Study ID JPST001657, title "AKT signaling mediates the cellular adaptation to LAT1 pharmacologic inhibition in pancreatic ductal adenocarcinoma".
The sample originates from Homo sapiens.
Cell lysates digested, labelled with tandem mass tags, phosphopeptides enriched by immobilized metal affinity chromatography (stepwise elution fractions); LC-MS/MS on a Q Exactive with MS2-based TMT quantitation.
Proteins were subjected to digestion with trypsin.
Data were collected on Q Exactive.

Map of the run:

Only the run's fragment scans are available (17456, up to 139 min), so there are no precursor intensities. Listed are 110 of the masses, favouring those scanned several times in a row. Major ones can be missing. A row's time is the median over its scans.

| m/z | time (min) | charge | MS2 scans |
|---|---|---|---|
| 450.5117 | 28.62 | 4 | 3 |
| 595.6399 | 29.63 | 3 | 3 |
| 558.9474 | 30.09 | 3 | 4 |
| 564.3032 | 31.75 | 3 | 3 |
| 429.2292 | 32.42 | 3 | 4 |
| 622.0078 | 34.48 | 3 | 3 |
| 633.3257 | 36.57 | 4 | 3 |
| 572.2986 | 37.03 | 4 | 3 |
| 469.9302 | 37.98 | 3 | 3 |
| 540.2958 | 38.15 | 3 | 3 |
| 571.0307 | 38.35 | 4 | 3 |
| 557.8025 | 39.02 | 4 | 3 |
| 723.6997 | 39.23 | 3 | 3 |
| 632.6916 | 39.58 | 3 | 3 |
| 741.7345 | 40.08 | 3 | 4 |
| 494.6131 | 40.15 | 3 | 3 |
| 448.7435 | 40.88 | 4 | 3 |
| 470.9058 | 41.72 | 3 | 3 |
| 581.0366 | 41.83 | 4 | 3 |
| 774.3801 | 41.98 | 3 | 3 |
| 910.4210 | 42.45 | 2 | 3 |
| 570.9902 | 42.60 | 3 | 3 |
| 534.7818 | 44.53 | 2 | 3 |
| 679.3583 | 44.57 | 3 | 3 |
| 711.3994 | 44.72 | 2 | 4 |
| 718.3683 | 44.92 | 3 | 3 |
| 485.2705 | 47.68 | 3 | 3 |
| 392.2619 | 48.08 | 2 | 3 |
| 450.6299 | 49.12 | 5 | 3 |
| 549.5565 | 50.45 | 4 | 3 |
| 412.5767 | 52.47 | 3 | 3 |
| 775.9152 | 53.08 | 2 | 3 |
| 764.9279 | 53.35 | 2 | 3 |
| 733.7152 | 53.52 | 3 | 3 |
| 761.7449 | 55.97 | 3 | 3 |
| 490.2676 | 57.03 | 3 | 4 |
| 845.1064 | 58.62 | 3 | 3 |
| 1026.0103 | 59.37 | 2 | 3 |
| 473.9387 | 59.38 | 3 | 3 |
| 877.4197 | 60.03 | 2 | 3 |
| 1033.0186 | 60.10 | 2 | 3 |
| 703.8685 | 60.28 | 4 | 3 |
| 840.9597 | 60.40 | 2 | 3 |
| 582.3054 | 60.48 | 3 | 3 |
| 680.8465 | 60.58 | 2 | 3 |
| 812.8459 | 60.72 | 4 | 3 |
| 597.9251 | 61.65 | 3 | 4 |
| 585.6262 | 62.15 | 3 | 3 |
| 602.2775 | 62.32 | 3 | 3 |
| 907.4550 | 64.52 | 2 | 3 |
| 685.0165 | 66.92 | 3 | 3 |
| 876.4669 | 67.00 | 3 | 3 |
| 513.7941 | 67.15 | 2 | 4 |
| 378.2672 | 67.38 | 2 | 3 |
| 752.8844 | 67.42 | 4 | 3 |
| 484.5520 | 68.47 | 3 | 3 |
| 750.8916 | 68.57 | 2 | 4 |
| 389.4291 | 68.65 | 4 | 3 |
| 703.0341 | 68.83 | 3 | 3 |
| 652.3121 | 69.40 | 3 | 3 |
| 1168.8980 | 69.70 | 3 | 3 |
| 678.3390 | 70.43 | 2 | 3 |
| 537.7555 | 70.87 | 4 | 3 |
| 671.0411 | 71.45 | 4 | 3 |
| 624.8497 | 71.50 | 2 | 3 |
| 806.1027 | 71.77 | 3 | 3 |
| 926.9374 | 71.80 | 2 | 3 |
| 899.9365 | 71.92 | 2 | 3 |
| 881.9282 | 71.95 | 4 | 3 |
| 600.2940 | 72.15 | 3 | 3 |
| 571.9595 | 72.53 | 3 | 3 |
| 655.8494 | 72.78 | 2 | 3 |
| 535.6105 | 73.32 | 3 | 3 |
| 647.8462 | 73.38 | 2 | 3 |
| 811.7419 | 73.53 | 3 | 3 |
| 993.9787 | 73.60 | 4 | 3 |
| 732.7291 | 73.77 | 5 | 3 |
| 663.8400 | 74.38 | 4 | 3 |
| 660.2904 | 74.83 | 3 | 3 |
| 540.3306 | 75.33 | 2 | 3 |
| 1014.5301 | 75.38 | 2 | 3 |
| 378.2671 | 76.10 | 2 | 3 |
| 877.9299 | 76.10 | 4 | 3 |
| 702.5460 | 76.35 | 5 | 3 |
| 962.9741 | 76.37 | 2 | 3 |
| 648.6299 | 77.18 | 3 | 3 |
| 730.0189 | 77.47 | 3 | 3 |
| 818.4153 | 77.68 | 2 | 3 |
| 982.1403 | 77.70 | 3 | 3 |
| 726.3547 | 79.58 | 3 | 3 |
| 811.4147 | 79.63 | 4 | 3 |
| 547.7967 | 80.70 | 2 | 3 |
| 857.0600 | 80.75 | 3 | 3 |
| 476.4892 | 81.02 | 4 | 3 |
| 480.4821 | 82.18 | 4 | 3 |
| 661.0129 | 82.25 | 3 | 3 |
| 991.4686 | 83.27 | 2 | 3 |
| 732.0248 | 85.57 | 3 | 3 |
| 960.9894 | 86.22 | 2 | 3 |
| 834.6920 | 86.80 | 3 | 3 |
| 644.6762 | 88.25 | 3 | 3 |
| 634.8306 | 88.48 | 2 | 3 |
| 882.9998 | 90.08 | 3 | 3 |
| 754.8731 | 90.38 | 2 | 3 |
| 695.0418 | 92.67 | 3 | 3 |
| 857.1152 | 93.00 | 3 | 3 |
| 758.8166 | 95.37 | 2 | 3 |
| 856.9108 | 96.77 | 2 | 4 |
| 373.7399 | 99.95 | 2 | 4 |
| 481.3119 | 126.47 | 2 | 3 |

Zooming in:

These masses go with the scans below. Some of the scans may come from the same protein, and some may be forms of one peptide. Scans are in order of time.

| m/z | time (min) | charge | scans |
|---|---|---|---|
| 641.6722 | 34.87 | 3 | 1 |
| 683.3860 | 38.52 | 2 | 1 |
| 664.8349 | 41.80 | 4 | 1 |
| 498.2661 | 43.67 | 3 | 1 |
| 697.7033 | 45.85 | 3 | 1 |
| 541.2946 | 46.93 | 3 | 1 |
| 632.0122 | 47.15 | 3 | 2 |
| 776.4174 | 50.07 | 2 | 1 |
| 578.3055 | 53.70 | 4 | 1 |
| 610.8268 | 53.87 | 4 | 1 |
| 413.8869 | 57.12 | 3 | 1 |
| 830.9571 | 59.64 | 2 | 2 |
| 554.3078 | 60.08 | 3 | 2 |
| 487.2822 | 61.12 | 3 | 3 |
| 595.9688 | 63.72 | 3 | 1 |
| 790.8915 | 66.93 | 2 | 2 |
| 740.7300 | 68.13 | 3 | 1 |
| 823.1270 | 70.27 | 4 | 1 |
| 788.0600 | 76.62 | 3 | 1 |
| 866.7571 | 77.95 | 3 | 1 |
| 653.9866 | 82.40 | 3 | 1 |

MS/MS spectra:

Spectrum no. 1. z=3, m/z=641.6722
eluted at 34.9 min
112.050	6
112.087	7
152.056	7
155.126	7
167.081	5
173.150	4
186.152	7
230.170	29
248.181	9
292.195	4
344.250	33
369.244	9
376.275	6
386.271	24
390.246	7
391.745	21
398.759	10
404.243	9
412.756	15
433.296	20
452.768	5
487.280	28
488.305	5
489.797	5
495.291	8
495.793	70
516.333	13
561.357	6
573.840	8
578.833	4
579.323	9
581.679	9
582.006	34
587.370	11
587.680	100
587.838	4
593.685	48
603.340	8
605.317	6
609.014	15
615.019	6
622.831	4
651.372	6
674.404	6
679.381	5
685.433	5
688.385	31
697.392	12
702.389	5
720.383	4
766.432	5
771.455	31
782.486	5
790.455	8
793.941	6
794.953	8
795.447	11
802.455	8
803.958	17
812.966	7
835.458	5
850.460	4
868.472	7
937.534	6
Leading candidate: [+229.1629]-RPAGGRPS[+79.9663]PSAM[+15.9949]GK[+229.1629] (prob. 99%)
Source protein: La-related protein 4B (LARP4B, Q92615)
Ion assignments: 112.087 R-NH3 immonium; 230.170 tag ion; 376.275 y1; 386.271 b1; 404.243 b6-NH3^2+; 412.756 b6^2+; 433.296 y2; 452.768 b7-NH3^2+; 495.793 b8-H3PO4^2+; 516.333 y3-CH4SO; 579.323 y9-H3PO4^2+; 587.370 y4-CH4SO; 587.838 b10-H3PO4^2+; 609.014 prec-H3PO4^3+; 651.372 y4; 674.404 y5-CH4SO; 720.383 y5-H2O; 771.455 y6-CH4SO; 835.458 y6

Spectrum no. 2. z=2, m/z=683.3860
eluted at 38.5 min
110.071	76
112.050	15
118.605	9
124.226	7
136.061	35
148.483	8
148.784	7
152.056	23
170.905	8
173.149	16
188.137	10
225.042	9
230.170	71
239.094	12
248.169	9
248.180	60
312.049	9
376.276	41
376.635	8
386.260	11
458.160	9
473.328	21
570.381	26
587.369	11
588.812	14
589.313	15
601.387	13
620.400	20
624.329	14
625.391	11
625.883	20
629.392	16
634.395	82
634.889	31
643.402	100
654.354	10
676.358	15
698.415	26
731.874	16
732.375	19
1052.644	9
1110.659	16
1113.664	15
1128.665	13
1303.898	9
Leading candidate: [+229.1629]-GVSRS[+79.9663]PPK[+229.1629] (prob. 95%)
Source protein: Smad nuclear-interacting protein 1 (SNIP1, Q8TAD8)
Ion assignments: 230.170 tag ion; 376.276 y1; 386.260 b2; 473.328 y2; 570.381 y3; 629.392 b4; 634.395 prec-H3PO4^2+; 698.415 b5-H3PO4

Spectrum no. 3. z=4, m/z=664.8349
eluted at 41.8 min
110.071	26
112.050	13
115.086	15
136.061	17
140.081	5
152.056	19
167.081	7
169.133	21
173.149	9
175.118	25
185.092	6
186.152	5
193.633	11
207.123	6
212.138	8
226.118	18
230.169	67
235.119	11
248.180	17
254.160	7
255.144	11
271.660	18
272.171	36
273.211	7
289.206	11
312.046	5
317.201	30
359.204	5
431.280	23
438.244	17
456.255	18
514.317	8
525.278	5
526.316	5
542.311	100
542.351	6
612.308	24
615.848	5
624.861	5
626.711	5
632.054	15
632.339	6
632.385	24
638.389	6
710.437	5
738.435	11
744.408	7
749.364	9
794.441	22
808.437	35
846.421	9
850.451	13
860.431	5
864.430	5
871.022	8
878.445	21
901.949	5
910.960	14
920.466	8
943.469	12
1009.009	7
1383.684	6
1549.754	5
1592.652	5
Leading candidate: [+229.1629]-SPQPVPSPRPQSQPPHSS[+79.9663]PSPR (prob. 90%)
Source protein: Histone acetyltransferase p300 (EP300, Q09472)
Ion assignments: 110.071 H immonium; 167.081 int PS-H2O; 175.118 y1; 185.092 int PS; 207.123 int PH-CO; 226.118 int PQ; 230.169 tag ion; 235.119 int PH; 254.160 y2-H2O; 255.144 y2-NH3; 272.171 y2; 289.206 a1; 317.201 b1; 359.204 y3; 438.244 y4-H2O; 456.255 y4; 514.317 a3; 542.311 b3; 612.308 y6-H3PO4; 710.437 a5; 738.435 b5; 744.408 b12^2+; 749.364 y7-H3PO4; 808.437 b13^2+; 846.421 y8-H3PO4; 910.960 y17-H3PO4^2+; 943.469 y9-H3PO4; 1383.684 y13-H3PO4

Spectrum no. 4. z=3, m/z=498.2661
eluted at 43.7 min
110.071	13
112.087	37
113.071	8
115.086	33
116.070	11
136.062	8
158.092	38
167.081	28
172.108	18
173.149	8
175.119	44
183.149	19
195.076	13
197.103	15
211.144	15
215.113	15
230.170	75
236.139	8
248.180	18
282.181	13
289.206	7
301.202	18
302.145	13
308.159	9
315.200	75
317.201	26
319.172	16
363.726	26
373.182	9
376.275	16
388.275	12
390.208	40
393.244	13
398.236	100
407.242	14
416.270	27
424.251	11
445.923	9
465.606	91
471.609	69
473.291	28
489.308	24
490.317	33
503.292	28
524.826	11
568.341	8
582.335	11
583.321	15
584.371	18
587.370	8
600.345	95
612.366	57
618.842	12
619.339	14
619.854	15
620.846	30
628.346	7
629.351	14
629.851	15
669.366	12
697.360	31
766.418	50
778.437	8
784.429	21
Leading candidate: [+229.1629]-SVGRPS[+79.9663]PLASGR (prob. 99%)
Source protein: USP6 N-terminal-like protein (USP6NL, Q92738)
Ion assignments: 112.087 R-NH3 immonium; 158.092 y1-NH3; 175.119 y1; 183.149 int PL-CO; 211.144 int PL; 215.113 y2-NH3; 230.170 tag ion; 282.181 int PLA; 289.206 a1; 302.145 y3-NH3; 315.200 b4^2+; 317.201 b1; 319.172 y3; 363.726 b5^2+; 373.182 y4-NH3; 388.275 a2; 390.208 y4; 398.236 b6-H3PO4^2+; 416.270 b2; 465.606 prec-H3PO4^3+; 473.291 b3; 503.292 y5; 582.335 y6-H2O; 583.321 y6-NH3; 600.345 y6; 612.366 b4-NH3; 669.366 y7-H3PO4; 766.418 y8-H3PO4

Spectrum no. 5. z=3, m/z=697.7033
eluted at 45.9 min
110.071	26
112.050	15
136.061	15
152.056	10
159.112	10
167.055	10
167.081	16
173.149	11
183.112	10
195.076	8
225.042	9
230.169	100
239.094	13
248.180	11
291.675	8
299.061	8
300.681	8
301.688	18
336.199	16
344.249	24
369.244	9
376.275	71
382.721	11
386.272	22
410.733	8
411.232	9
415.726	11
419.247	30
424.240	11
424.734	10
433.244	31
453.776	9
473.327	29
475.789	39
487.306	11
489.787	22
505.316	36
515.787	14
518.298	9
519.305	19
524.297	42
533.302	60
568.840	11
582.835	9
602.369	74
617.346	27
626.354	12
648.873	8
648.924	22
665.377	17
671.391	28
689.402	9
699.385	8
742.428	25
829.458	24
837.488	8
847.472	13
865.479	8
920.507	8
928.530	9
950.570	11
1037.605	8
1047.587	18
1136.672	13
Leading candidate: [+229.1629]-RPHGSTLSVSAS[+79.9663]PEK[+229.1629] (prob. 80%); else [+229.1629]-RPHGSTLSVS[+79.9663]ASPEK[+229.1629] (prob. 15%)
Source protein: USP6 N-terminal-like protein (USP6NL, Q92738)
Ion assignments for the first candidate: 110.071 H immonium; 230.169 tag ion; 301.688 y3^2+; 336.199 y4-H3PO4^2+; 376.275 y1; 382.721 b5^2+; 386.272 b1; 424.240 b6-H2O^2+; 424.734 b6-NH3^2+; 433.244 b6^2+; 487.306 y2-H2O; 489.787 b7^2+; 505.316 y2; 524.297 b8-H2O^2+; 533.302 b8^2+; 582.835 b9^2+; 602.369 y3; 617.346 b10-H2O^2+; 626.354 b10^2+; 671.391 y4-H3PO4; 742.428 y5-H3PO4; 829.458 y6-H3PO4; 837.488 a6; 847.472 b6-H2O; 865.479 b6; 928.530 y7-H3PO4; 1047.587 b8-H2O

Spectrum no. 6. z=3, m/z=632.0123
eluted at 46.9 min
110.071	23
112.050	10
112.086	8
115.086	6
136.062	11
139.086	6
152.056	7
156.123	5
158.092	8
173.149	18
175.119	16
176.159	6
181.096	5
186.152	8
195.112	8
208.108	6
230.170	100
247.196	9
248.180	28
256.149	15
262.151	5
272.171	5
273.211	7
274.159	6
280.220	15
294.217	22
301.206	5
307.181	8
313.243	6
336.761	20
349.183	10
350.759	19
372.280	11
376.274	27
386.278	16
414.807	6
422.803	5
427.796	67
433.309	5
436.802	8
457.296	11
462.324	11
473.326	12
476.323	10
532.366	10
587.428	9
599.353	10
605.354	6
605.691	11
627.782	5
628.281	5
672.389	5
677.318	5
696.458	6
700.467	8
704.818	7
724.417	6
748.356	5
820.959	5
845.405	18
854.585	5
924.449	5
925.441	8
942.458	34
Leading candidate: [+229.1629]-K[+229.1629]LAT[+79.9663]PPAAQESSR (prob. 99%)
Source protein: Helicase ARIP4 (RAD54L2, Q9Y4B4)
Ion assignments: 112.086 R-NH3 immonium; 158.092 y1-NH3; 175.119 y1; 230.170 tag ion; 262.151 y2; 294.217 b1^2+; 349.183 y3; 350.759 b2^2+; 386.278 b3^2+; 427.796 b4-H3PO4^2+; 476.323 b5-H3PO4^2+; 587.428 b1; 599.353 prec-H3PO4^3+; 677.318 y6; 748.356 y7; 845.405 y8; 854.585 b4-H3PO4; 924.449 y9-H2O; 925.441 y9-NH3; 942.458 y9

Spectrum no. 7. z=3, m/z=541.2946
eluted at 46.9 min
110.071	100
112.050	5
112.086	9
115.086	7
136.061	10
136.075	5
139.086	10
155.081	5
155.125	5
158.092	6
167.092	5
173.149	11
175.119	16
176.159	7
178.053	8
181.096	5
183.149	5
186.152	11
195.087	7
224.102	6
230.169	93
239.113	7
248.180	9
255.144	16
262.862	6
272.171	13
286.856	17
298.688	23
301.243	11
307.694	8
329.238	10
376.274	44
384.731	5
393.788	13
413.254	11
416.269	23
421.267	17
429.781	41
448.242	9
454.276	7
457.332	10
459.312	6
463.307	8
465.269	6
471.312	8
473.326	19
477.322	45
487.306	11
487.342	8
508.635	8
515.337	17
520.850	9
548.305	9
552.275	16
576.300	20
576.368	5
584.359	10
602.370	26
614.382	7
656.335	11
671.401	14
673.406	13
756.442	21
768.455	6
Leading candidate: [+229.1629]-VSVSAT[+79.9663]PGHTK[+229.1629] (prob. 99%)
Source protein: Large subunit GTPase 1 homolog (LSG1, Q9H089)
Ion assignments: 110.071 H immonium; 155.081 int PG; 167.092 int GH-CO; 195.087 int GH; 230.169 tag ion; 239.113 int HT; 298.688 y3-H2O^2+; 301.243 a1; 307.694 y3^2+; 329.238 b1; 376.274 y1; 384.731 y5^2+; 416.269 b2; 459.312 y2-H2O; 477.322 y2; 487.342 a3; 508.635 prec-H3PO4^3+; 515.337 b3; 584.359 b4-H2O; 602.370 b4; 614.382 y3; 671.401 y4; 673.406 b5; 756.442 b6-H3PO4; 768.455 y5

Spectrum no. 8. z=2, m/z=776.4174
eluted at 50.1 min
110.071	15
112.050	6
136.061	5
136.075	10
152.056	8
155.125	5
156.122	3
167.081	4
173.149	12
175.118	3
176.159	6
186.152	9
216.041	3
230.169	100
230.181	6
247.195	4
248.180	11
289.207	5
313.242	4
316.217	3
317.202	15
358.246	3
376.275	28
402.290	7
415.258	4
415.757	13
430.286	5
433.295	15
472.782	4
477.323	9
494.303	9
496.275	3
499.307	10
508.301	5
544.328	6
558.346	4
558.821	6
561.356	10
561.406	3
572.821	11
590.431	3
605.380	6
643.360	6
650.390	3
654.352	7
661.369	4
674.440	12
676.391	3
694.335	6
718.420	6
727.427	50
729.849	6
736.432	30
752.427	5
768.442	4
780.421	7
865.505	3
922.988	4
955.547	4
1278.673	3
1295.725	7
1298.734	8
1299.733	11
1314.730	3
Leading candidate: [+229.1629]-SLS[+79.9663]SGHLQGK[+229.1629] (prob. 95%)
Source protein: Centrosomal protein of 41 kDa (CEP41, Q9BYV8)
Ion assignments: 110.071 H immonium; 230.169 tag ion; 289.207 a1; 317.202 b1; 376.275 y1; 402.290 a2; 430.286 b2; 433.295 y2; 499.307 b3-H3PO4; 544.328 y3-NH3; 561.356 y3; 643.360 b5-H3PO4; 674.440 y4; 727.427 prec-H3PO4^2+; 780.421 b6-H3PO4; 955.547 y7

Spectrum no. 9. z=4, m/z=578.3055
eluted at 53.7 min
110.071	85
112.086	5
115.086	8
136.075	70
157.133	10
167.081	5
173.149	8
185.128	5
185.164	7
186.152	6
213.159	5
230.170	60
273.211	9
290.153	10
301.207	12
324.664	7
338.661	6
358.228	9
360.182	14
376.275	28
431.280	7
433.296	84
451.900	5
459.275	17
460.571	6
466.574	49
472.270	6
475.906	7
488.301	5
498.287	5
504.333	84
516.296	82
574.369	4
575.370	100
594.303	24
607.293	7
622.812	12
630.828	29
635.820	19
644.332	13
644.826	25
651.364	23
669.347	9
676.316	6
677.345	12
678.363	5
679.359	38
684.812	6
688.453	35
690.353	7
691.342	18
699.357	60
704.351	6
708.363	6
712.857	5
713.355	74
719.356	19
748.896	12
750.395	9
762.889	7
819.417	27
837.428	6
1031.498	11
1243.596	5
Leading candidate: [+229.1629]-AGTGYAS[+79.9663]PDRTHVLAAGK[+229.1629] (prob. 95%)
Source protein: WD repeat-containing protein 62 (WDR62, O43379)
Ion assignments: 110.071 H immonium; 112.086 R-NH3 immonium; 136.075 Y immonium; 157.133 int LA-CO; 185.128 int LA; 185.164 int VL-CO; 213.159 int VL; 230.170 tag ion; 273.211 a1; 301.207 b1; 358.228 b2; 376.275 y1; 431.280 a3; 433.296 y2; 459.275 b3; 488.301 a4; 498.287 b4-H2O; 504.333 y3; 516.296 b4; 575.370 y4; 594.303 b10-H3PO4^2+; 607.293 int PDRTH; 644.826 b11-H3PO4^2+; 651.364 a5; 679.359 b5; 684.812 b11-H2O^2+; 688.453 y5; 713.355 b12-H3PO4^2+; 750.395 b6; 762.889 b13-H3PO4^2+; 819.417 b7-H3PO4; 1031.498 b9-H3PO4

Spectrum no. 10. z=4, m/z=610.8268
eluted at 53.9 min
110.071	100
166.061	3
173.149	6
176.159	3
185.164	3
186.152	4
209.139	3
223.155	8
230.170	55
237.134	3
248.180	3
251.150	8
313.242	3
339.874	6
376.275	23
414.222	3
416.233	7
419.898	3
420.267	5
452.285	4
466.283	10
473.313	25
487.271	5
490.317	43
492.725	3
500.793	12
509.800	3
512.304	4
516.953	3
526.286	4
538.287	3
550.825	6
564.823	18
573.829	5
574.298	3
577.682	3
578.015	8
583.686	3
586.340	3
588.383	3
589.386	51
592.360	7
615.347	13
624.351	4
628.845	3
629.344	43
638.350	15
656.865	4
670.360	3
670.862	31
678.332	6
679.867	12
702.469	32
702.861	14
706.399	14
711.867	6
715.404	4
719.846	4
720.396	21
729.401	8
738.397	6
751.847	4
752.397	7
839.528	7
Leading candidate: [+229.1629]-GEASK[+229.1629]S[+79.9663]QEM[+15.9949]VHLVNK[+229.1629] (prob. 98%)
Source protein: CD44 antigen (CD44, P16070)
Ion assignments: 110.071 H immonium; 209.139 int VH-CO; 223.155 int HL-CO; 230.170 tag ion; 237.134 int VH; 251.150 int HL; 376.275 y1; 416.233 b2; 420.267 y5^2+; 466.283 b5^2+; 487.271 b3; 490.317 y2; 500.793 b6-H3PO4^2+; 564.823 b7-H3PO4^2+; 574.298 b4; 589.386 y3; 629.344 b8-H3PO4^2+; 678.332 b8^2+; 702.469 y4; 702.861 b9-H3PO4^2+; 751.847 b9^2+; 752.397 b10-H3PO4^2+; 839.528 y5

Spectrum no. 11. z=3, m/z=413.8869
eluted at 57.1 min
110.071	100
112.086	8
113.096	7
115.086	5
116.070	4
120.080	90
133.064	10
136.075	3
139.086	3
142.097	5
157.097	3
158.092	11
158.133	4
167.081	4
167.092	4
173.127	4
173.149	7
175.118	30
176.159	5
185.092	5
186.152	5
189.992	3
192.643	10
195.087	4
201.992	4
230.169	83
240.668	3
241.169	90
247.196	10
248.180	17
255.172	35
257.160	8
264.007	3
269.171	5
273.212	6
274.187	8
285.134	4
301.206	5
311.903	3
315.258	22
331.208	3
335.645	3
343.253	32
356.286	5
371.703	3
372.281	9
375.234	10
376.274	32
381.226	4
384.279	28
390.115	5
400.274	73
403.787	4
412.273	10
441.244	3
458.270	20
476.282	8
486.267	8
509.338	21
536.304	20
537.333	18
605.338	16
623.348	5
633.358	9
Leading candidate: [+229.1629]-LGHFT[+79.9663]TVR (prob. 95%)
Source protein: Serine/threonine-protein kinase tousled-like 1 (TLK1, Q9UKI8) (or a close relative)
Ion assignments: 110.071 H immonium; 112.086 R-NH3 immonium; 120.080 F immonium; 158.092 y1-NH3; 167.092 int GH-CO; 175.118 y1; 195.087 int GH; 230.169 tag ion; 257.160 y2-NH3; 269.171 b3^2+; 274.187 y2; 285.134 int HF; 315.258 a1; 343.253 b1; 371.703 y6-H3PO4^2+; 372.281 a2; 375.234 y3; 381.226 prec-H3PO4^3+; 400.274 b2; 458.270 y4-H3PO4; 509.338 a3; 537.333 b3; 605.338 y5-H3PO4

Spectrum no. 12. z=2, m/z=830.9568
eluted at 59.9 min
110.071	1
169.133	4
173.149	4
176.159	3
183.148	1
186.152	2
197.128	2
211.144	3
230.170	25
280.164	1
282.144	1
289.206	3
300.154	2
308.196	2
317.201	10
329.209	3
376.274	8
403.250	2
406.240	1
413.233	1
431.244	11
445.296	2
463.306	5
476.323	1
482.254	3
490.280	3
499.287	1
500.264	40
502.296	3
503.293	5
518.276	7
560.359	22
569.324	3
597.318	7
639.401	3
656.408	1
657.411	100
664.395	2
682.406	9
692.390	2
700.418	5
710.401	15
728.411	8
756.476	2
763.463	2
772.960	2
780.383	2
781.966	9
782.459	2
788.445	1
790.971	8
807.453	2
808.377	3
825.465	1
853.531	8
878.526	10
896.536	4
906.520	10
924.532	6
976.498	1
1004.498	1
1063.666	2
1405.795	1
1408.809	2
Leading candidate: [+229.1629]-SNS[+79.9663]PLPVPPSK[+229.1629] (prob. 99%)
Source protein: Serine/arginine-rich splicing factor 6 (SRSF6, Q13247)
Ion assignments: 169.133 int PV-CO; 183.148 int PL-CO; 197.128 int PV; 211.144 int PL; 230.170 tag ion; 282.144 int PPS; 289.206 a1; 308.196 int PLP; 317.201 b1; 376.274 y1; 403.250 a2; 413.233 b2-H2O; 431.244 b2; 445.296 y2-H2O; 463.306 y2; 500.264 b3-H3PO4; 560.359 y3; 597.318 b4-H3PO4; 639.401 y4-H2O; 657.411 y4; 710.401 b5-H3PO4; 756.476 y5; 780.383 a5; 781.966 prec-H3PO4^2+; 807.453 b6-H3PO4; 808.377 b5; 853.531 y6; 906.520 b7-H3PO4; 976.498 a7; 1004.498 b7; 1063.666 y8

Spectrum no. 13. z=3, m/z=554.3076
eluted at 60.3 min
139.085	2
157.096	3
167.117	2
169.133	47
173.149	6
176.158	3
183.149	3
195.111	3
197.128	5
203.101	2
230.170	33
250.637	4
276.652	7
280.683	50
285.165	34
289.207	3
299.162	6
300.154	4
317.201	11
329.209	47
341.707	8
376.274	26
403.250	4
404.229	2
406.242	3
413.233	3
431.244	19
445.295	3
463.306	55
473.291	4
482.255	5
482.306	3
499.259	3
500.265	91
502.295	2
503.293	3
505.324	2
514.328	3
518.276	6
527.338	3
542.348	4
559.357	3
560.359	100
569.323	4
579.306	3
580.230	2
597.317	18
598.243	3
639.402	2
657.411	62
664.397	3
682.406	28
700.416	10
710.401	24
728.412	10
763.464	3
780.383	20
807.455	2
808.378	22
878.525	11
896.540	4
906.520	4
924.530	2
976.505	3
The same neutral mass as scan 12, in a different charge state and at about the same time. Shared peaks include that scan's b1, b2, b5, y1, y2, y3 and y4.
Leading candidate: [+229.1629]-SNS[+79.9663]PLPVPPSK[+229.1629] (prob. 99%)
Source protein: Serine/arginine-rich splicing factor 6 (SRSF6, Q13247)
Ion assignments: 167.117 int PP-CO; 169.133 int PV-CO; 195.111 int PP; 197.128 int PV; 230.170 tag ion; 280.683 y3^2+; 289.207 a1; 317.201 b1; 329.209 y4^2+; 376.274 y1; 403.250 a2; 413.233 b2-H2O; 431.244 b2; 445.295 y2-H2O; 463.306 y2; 500.265 b3-H3PO4; 542.348 y3-H2O; 560.359 y3; 580.230 b3-H2O; 597.317 b4-H3PO4; 598.243 b3; 639.402 y4-H2O; 657.411 y4; 710.401 b5-H3PO4; 780.383 a5; 807.455 b6-H3PO4; 808.378 b5; 906.520 b7-H3PO4

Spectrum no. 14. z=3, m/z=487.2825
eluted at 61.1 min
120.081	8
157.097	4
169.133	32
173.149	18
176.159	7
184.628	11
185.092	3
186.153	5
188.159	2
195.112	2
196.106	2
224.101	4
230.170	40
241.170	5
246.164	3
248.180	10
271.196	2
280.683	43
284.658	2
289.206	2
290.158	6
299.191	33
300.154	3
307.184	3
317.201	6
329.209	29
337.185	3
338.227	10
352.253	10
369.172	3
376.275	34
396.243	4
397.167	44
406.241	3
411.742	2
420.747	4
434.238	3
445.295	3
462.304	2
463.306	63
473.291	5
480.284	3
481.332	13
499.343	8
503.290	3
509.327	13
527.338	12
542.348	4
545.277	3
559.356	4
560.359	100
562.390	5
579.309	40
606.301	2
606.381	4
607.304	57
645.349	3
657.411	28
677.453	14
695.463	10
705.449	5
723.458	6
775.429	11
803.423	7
Compared with scan 12, this peptide measures about 201.07 Da lighter. Recurring here: scan 12's y1, y2, y3 and y4. Shifted by that mass: that scan's b5 to 607.304 (b3 here), b7 to 803.423 (b5 here).
Leading candidate: [+229.1629]-S[+79.9663]PLPVPPSK[+229.1629] (prob. 99%)
Source protein: Serine/arginine-rich splicing factor 6 (SRSF6, Q13247)
Ion assignments: 157.097 int PS-CO; 185.092 int PS; 195.112 int PP; 230.170 tag ion; 280.683 y3^2+; 329.209 y4^2+; 369.172 a1; 376.275 y1; 396.243 b2-H3PO4; 397.167 b1; 445.295 y2-H2O; 463.306 y2; 509.327 b3-H3PO4; 542.348 y3-H2O; 560.359 y3; 579.309 a3; 606.381 b4-H3PO4; 607.304 b3; 657.411 y4; 705.449 b5-H3PO4; 775.429 a5; 803.423 b5

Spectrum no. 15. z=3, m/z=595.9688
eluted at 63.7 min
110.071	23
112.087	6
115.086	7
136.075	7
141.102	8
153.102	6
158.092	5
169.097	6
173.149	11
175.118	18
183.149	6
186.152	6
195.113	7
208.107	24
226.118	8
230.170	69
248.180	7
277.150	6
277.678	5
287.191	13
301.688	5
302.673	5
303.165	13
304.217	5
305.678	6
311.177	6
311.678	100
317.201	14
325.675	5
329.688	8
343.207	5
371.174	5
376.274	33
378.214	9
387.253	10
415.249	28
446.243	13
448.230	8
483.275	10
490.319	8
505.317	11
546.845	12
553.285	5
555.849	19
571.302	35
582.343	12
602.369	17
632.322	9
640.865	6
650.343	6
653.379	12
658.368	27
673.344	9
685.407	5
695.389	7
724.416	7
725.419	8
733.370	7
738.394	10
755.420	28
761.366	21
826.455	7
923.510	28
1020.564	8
Leading candidate: [+229.1629]-GQSS[+79.9663]PPPAPPIC[+57.0215]LR (prob. 70%); else [+229.1629]-GQS[+79.9663]SPPPAPPIC[+57.0215]LR (prob. 30%)
Source protein: WD repeat-containing protein 62 (WDR62, O43379)
Ion assignments for the first candidate: 112.087 R-NH3 immonium; 158.092 y1-NH3; 175.118 y1; 230.170 tag ion; 287.191 b1; 329.688 y5^2+; 371.174 int PIC[+57.0215]; 378.214 y6^2+; 387.253 a2; 415.249 b2; 448.230 y3; 571.302 b4-H3PO4; 658.368 y5; 738.394 y6-NH3; 755.420 y6; 826.455 y7; 923.510 y8; 1020.564 y9

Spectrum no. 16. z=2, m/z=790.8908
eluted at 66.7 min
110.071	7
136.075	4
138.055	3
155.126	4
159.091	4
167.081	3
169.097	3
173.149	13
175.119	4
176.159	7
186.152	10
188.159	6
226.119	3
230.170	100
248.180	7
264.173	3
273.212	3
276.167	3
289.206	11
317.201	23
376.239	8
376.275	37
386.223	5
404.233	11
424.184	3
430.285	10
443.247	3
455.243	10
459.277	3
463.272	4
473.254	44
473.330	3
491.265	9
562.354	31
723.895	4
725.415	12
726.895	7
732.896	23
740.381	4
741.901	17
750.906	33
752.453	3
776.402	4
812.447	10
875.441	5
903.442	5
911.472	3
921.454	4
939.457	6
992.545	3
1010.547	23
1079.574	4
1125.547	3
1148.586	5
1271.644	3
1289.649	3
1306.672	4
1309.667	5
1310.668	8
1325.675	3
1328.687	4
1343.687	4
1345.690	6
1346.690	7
Leading candidate: [+229.1629]-SSS[+79.9663]PTSYWK[+229.1629] (prob. 95%)
Source protein: Unconventional myosin-XVIIIa (MYO18A, Q92614)
Ion assignments: 136.075 Y immonium; 159.091 W immonium; 230.170 tag ion; 289.206 a1; 317.201 b1; 376.239 a2; 376.275 y1; 386.223 b2-H2O; 404.233 b2; 473.254 b3-H3PO4; 562.354 y2; 725.415 y3; 741.901 prec-H3PO4^2+; 812.447 y4; 921.454 b7-H3PO4; 992.545 y6-H2O; 1010.547 y6; 1079.574 y7-H3PO4

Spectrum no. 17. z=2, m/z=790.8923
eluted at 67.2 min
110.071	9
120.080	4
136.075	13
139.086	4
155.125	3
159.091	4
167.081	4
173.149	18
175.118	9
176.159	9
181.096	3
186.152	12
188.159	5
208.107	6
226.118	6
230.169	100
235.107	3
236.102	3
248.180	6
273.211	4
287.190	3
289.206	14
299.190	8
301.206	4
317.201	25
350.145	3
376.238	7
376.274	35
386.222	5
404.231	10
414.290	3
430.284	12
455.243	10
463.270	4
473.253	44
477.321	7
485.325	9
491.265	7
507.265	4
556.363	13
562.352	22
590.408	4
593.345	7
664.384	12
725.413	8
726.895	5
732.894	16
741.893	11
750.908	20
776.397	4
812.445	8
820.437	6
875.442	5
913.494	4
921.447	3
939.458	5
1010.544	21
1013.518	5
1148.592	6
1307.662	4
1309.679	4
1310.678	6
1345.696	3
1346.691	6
The same precursor as scan 16. Recurring here: that scan's b1, b2, y1, y2, y3, y4 and y6.
Leading candidate: [+229.1629]-SSS[+79.9663]PTSYWK[+229.1629] (prob. 98%)
Source protein: Unconventional myosin-XVIIIa (MYO18A, Q92614)
Ion assignments: 136.075 Y immonium; 159.091 W immonium; 230.169 tag ion; 289.206 a1; 317.201 b1; 376.238 a2; 376.274 y1; 386.222 b2-H2O; 404.231 b2; 473.253 b3-H3PO4; 562.352 y2; 725.413 y3; 741.893 prec-H3PO4^2+; 812.445 y4; 913.494 y5; 921.447 b7-H3PO4; 1010.544 y6

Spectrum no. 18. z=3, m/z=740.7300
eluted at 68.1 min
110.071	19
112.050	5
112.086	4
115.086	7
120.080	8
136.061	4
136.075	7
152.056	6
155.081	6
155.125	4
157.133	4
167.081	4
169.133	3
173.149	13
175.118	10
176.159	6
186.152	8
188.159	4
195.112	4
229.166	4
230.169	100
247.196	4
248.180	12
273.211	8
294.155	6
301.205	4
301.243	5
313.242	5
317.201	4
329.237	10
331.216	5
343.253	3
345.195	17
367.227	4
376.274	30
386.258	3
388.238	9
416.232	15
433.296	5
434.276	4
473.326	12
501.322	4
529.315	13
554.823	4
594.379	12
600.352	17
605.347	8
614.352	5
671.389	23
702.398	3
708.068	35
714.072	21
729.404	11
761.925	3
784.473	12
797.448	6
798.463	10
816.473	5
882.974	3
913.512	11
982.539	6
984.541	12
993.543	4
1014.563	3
Leading candidate: [+229.1629]-DALAALETPGRPS[+79.9663]QQK[+229.1629] (prob. 80%); else [+229.1629]-DALAALET[+79.9663]PGRPSQQK[+229.1629] (prob. 20%)
Source protein: DNA topoisomerase 2-binding protein 1 (TOPBP1, Q92547)
Ion assignments for the first candidate: 112.086 R-NH3 immonium; 230.169 tag ion; 317.201 a1; 345.195 b1; 376.274 y1; 388.238 a2; 416.232 b2; 501.322 a3; 529.315 b3; 554.823 y8-H3PO4^2+; 600.352 b4; 605.347 y9-H3PO4^2+; 671.389 b5; 702.398 b12-H2O^2+; 708.068 prec-H3PO4^3+; 761.925 y12-H3PO4^2+; 784.473 b6; 797.448 y13-H3PO4^2+; 798.463 y5-H3PO4; 913.512 b7; 1014.563 b8

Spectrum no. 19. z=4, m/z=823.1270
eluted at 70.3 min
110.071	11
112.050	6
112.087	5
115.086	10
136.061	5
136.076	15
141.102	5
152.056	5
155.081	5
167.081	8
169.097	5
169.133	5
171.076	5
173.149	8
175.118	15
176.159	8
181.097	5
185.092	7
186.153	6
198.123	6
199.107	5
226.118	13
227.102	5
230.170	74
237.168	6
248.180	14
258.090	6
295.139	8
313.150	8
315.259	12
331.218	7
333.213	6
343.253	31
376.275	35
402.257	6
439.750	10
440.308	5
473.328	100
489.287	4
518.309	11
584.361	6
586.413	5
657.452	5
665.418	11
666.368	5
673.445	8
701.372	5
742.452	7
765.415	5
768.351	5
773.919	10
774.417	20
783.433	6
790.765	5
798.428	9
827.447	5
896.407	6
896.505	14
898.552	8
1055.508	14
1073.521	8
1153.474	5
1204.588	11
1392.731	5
Leading candidate: none found

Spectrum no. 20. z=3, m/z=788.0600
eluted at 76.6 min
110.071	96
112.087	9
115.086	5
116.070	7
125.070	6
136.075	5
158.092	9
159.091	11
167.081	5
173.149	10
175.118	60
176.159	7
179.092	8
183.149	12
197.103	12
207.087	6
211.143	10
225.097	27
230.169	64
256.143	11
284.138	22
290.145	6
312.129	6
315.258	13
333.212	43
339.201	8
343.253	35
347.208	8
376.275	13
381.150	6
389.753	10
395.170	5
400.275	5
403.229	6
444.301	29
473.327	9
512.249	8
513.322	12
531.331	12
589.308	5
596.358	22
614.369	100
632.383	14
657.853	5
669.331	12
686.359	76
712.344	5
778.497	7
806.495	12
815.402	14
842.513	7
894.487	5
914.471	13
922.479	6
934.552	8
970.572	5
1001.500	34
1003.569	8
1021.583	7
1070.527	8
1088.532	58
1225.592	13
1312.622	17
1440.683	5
Leading candidate: [+229.1629]-LTST[+79.9663]PLQSHSSVEPWLDR (prob. 90%); else [+229.1629]-LTSTPLQS[+79.9663]HSSVEPWLDR (prob. 5%)
Source protein: Disco-interacting protein 2 homolog A (DIP2A, Q14689)
Ion assignments for the first candidate: 110.071 H immonium; 112.087 R-NH3 immonium; 158.092 y1-NH3; 159.091 W immonium; 175.118 y1; 183.149 int PL-CO; 197.103 int SH-CO; 207.087 int SH-H2O; 211.143 int PL; 225.097 int SH; 230.169 tag ion; 256.143 int PW-CO; 284.138 int PW; 290.145 y2; 312.129 int SHS; 315.258 a1; 339.201 int PLQ; 343.253 b1; 403.229 y3; 444.301 b2; 512.249 int VEPW; 513.322 b3-H2O; 531.331 b3; 589.308 y4; 614.369 b4-H3PO4; 669.331 y5-NH3; 686.359 y5; 712.344 b4; 815.402 y6; 894.487 a6; 914.471 y7; 922.479 b6; 1001.500 y8; 1070.527 y9-H2O; 1088.532 y9; 1225.592 y10; 1312.622 y11; 1440.683 y12

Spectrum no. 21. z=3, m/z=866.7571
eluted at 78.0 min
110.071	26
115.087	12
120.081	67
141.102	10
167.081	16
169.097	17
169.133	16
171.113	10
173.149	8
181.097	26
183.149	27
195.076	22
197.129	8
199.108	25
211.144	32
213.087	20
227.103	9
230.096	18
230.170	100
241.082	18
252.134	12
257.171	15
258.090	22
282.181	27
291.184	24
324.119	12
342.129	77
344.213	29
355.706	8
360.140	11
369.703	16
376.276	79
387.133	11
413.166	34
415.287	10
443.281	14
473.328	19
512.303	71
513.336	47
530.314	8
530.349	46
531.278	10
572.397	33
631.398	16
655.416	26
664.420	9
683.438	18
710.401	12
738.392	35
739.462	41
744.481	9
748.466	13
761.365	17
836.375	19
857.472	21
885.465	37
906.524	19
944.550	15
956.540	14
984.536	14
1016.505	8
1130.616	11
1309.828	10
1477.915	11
Leading candidate: [+229.1629]-NVS[+79.9663]PEFVPC[+57.0215]EGEGGFGLHK[+229.1629] (prob. 99%)
Source protein: Centrosomal protein of 152 kDa (CEP152, O94986)
Ion assignments: 110.071 H immonium; 120.081 F immonium; 230.170 tag ion; 257.171 y2^2+; 344.213 b1; 376.276 y1; 387.133 int PC[+57.0215]E; 415.287 a2; 443.281 b2; 512.303 b3-H3PO4; 513.336 y2; 683.438 y4; 738.392 b5-H3PO4; 836.375 b5; 885.465 b6-H3PO4; 944.550 y7; 984.536 b7-H3PO4; 1130.616 y9

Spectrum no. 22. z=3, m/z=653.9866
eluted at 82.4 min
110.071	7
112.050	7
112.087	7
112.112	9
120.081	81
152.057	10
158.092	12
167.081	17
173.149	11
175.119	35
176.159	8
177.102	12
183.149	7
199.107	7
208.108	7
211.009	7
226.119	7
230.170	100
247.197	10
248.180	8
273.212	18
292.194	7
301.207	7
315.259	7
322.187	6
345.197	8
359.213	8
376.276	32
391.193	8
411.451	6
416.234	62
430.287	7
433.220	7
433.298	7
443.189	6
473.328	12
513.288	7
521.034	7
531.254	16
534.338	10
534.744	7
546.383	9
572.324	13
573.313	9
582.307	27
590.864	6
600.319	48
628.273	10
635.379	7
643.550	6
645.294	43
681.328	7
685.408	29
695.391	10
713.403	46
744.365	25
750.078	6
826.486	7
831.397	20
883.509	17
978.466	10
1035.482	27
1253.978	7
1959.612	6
Leading candidate: [+229.1629]-ADPSLLGFSVNAS[+79.9663]SER selected as M+1 (prob. 95%)
Source protein: GRB10-interacting GYF protein 2 (GIGYF2, Q6Y7W6)
Ion assignments: 112.087 R-NH3 immonium; 120.081 F immonium; 158.092 y1-NH3; 175.119 y1; 230.170 tag ion; 273.212 a1; 301.207 b1; 391.193 y3; 416.234 b2; 513.288 b3; 531.254 y5-H3PO4; 572.324 a4; 582.307 b4-H2O; 600.319 b4; 645.294 y6-H3PO4; 685.408 a5; 695.391 b5-H2O; 713.403 b5; 744.365 y7-H3PO4; 826.486 b6; 831.397 y8-H3PO4; 883.509 b7; 978.466 y9-H3PO4; 1035.482 y10-H3PO4

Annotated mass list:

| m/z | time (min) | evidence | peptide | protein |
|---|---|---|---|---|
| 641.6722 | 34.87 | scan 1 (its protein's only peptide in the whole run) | [+229.1629]-RPAGGRPS[+79.9663]PSAM[+15.9949]GK[+229.1629] | LARP4B (rests on one peptide) |
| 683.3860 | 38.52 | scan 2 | [+229.1629]-GVSRS[+79.9663]PPK[+229.1629] | SNIP1 |
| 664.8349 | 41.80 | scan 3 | [+229.1629]-SPQPVPSPRPQSQPPHSS[+79.9663]PSPR | EP300 |
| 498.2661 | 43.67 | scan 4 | [+229.1629]-SVGRPS[+79.9663]PLASGR | USP6NL |
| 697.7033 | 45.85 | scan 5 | [+229.1629]-RPHGSTLSVSAS[+79.9663]PEK[+229.1629] (site uncertain) | USP6NL |
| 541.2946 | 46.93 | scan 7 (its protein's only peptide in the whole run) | [+229.1629]-VSVSAT[+79.9663]PGHTK[+229.1629] | LSG1 (rests on one peptide) |
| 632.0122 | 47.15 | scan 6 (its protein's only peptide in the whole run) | [+229.1629]-K[+229.1629]LAT[+79.9663]PPAAQESSR | RAD54L2 (rests on one peptide) |
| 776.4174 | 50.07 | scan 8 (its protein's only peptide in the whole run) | [+229.1629]-SLS[+79.9663]SGHLQGK[+229.1629] | CEP41 (rests on one peptide) |
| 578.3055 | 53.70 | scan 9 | [+229.1629]-AGTGYAS[+79.9663]PDRTHVLAAGK[+229.1629] | WDR62 |
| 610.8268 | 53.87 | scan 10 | [+229.1629]-GEASK[+229.1629]S[+79.9663]QEM[+15.9949]VHLVNK[+229.1629] | CD44 |
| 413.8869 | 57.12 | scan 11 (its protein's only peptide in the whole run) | [+229.1629]-LGHFT[+79.9663]TVR | TLK1 (or a close relative) (rests on one peptide) |
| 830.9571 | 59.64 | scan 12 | [+229.1629]-SNS[+79.9663]PLPVPPSK[+229.1629] | SRSF6 |
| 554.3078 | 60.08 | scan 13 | [+229.1629]-SNS[+79.9663]PLPVPPSK[+229.1629] | SRSF6 |
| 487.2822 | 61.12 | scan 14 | [+229.1629]-S[+79.9663]PLPVPPSK[+229.1629] | SRSF6 |
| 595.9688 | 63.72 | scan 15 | [+229.1629]-GQSS[+79.9663]PPPAPPIC[+57.0215]LR (site uncertain) | WDR62 |
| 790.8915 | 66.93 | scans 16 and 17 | [+229.1629]-SSS[+79.9663]PTSYWK[+229.1629] | MYO18A |
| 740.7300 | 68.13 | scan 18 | [+229.1629]-DALAALETPGRPS[+79.9663]QQK[+229.1629] (site uncertain) | TOPBP1 |
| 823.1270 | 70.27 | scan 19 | no label | - |
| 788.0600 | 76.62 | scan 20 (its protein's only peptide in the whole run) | [+229.1629]-LTST[+79.9663]PLQSHSSVEPWLDR (site uncertain) | DIP2A (rests on one peptide) |
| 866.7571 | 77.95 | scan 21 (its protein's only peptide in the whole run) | [+229.1629]-NVS[+79.9663]PEFVPC[+57.0215]EGEGGFGLHK[+229.1629] | CEP152 (rests on one peptide) |
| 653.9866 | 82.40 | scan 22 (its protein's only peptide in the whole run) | [+229.1629]-ADPSLLGFSVNAS[+79.9663]SER selected as M+1 | GIGYF2 (rests on one peptide) |

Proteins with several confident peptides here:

- Scans 4 and 5: 2 peptides of USP6 N-terminal-like protein (USP6NL, Q92738). These scans cover residues 391-402 and 669-683 of its 828 residues.
- Scans 9 and 15: 2 peptides of WD repeat-containing protein 62 (WDR62, O43379). These scans cover residues 30-43 and 1138-1155 of its 1518 residues.
- Scans 12, 13 and 14: 2 peptides of Serine/arginine-rich splicing factor 6 (SRSF6, Q13247). These scans cover residues 301-311 of its 344 residues.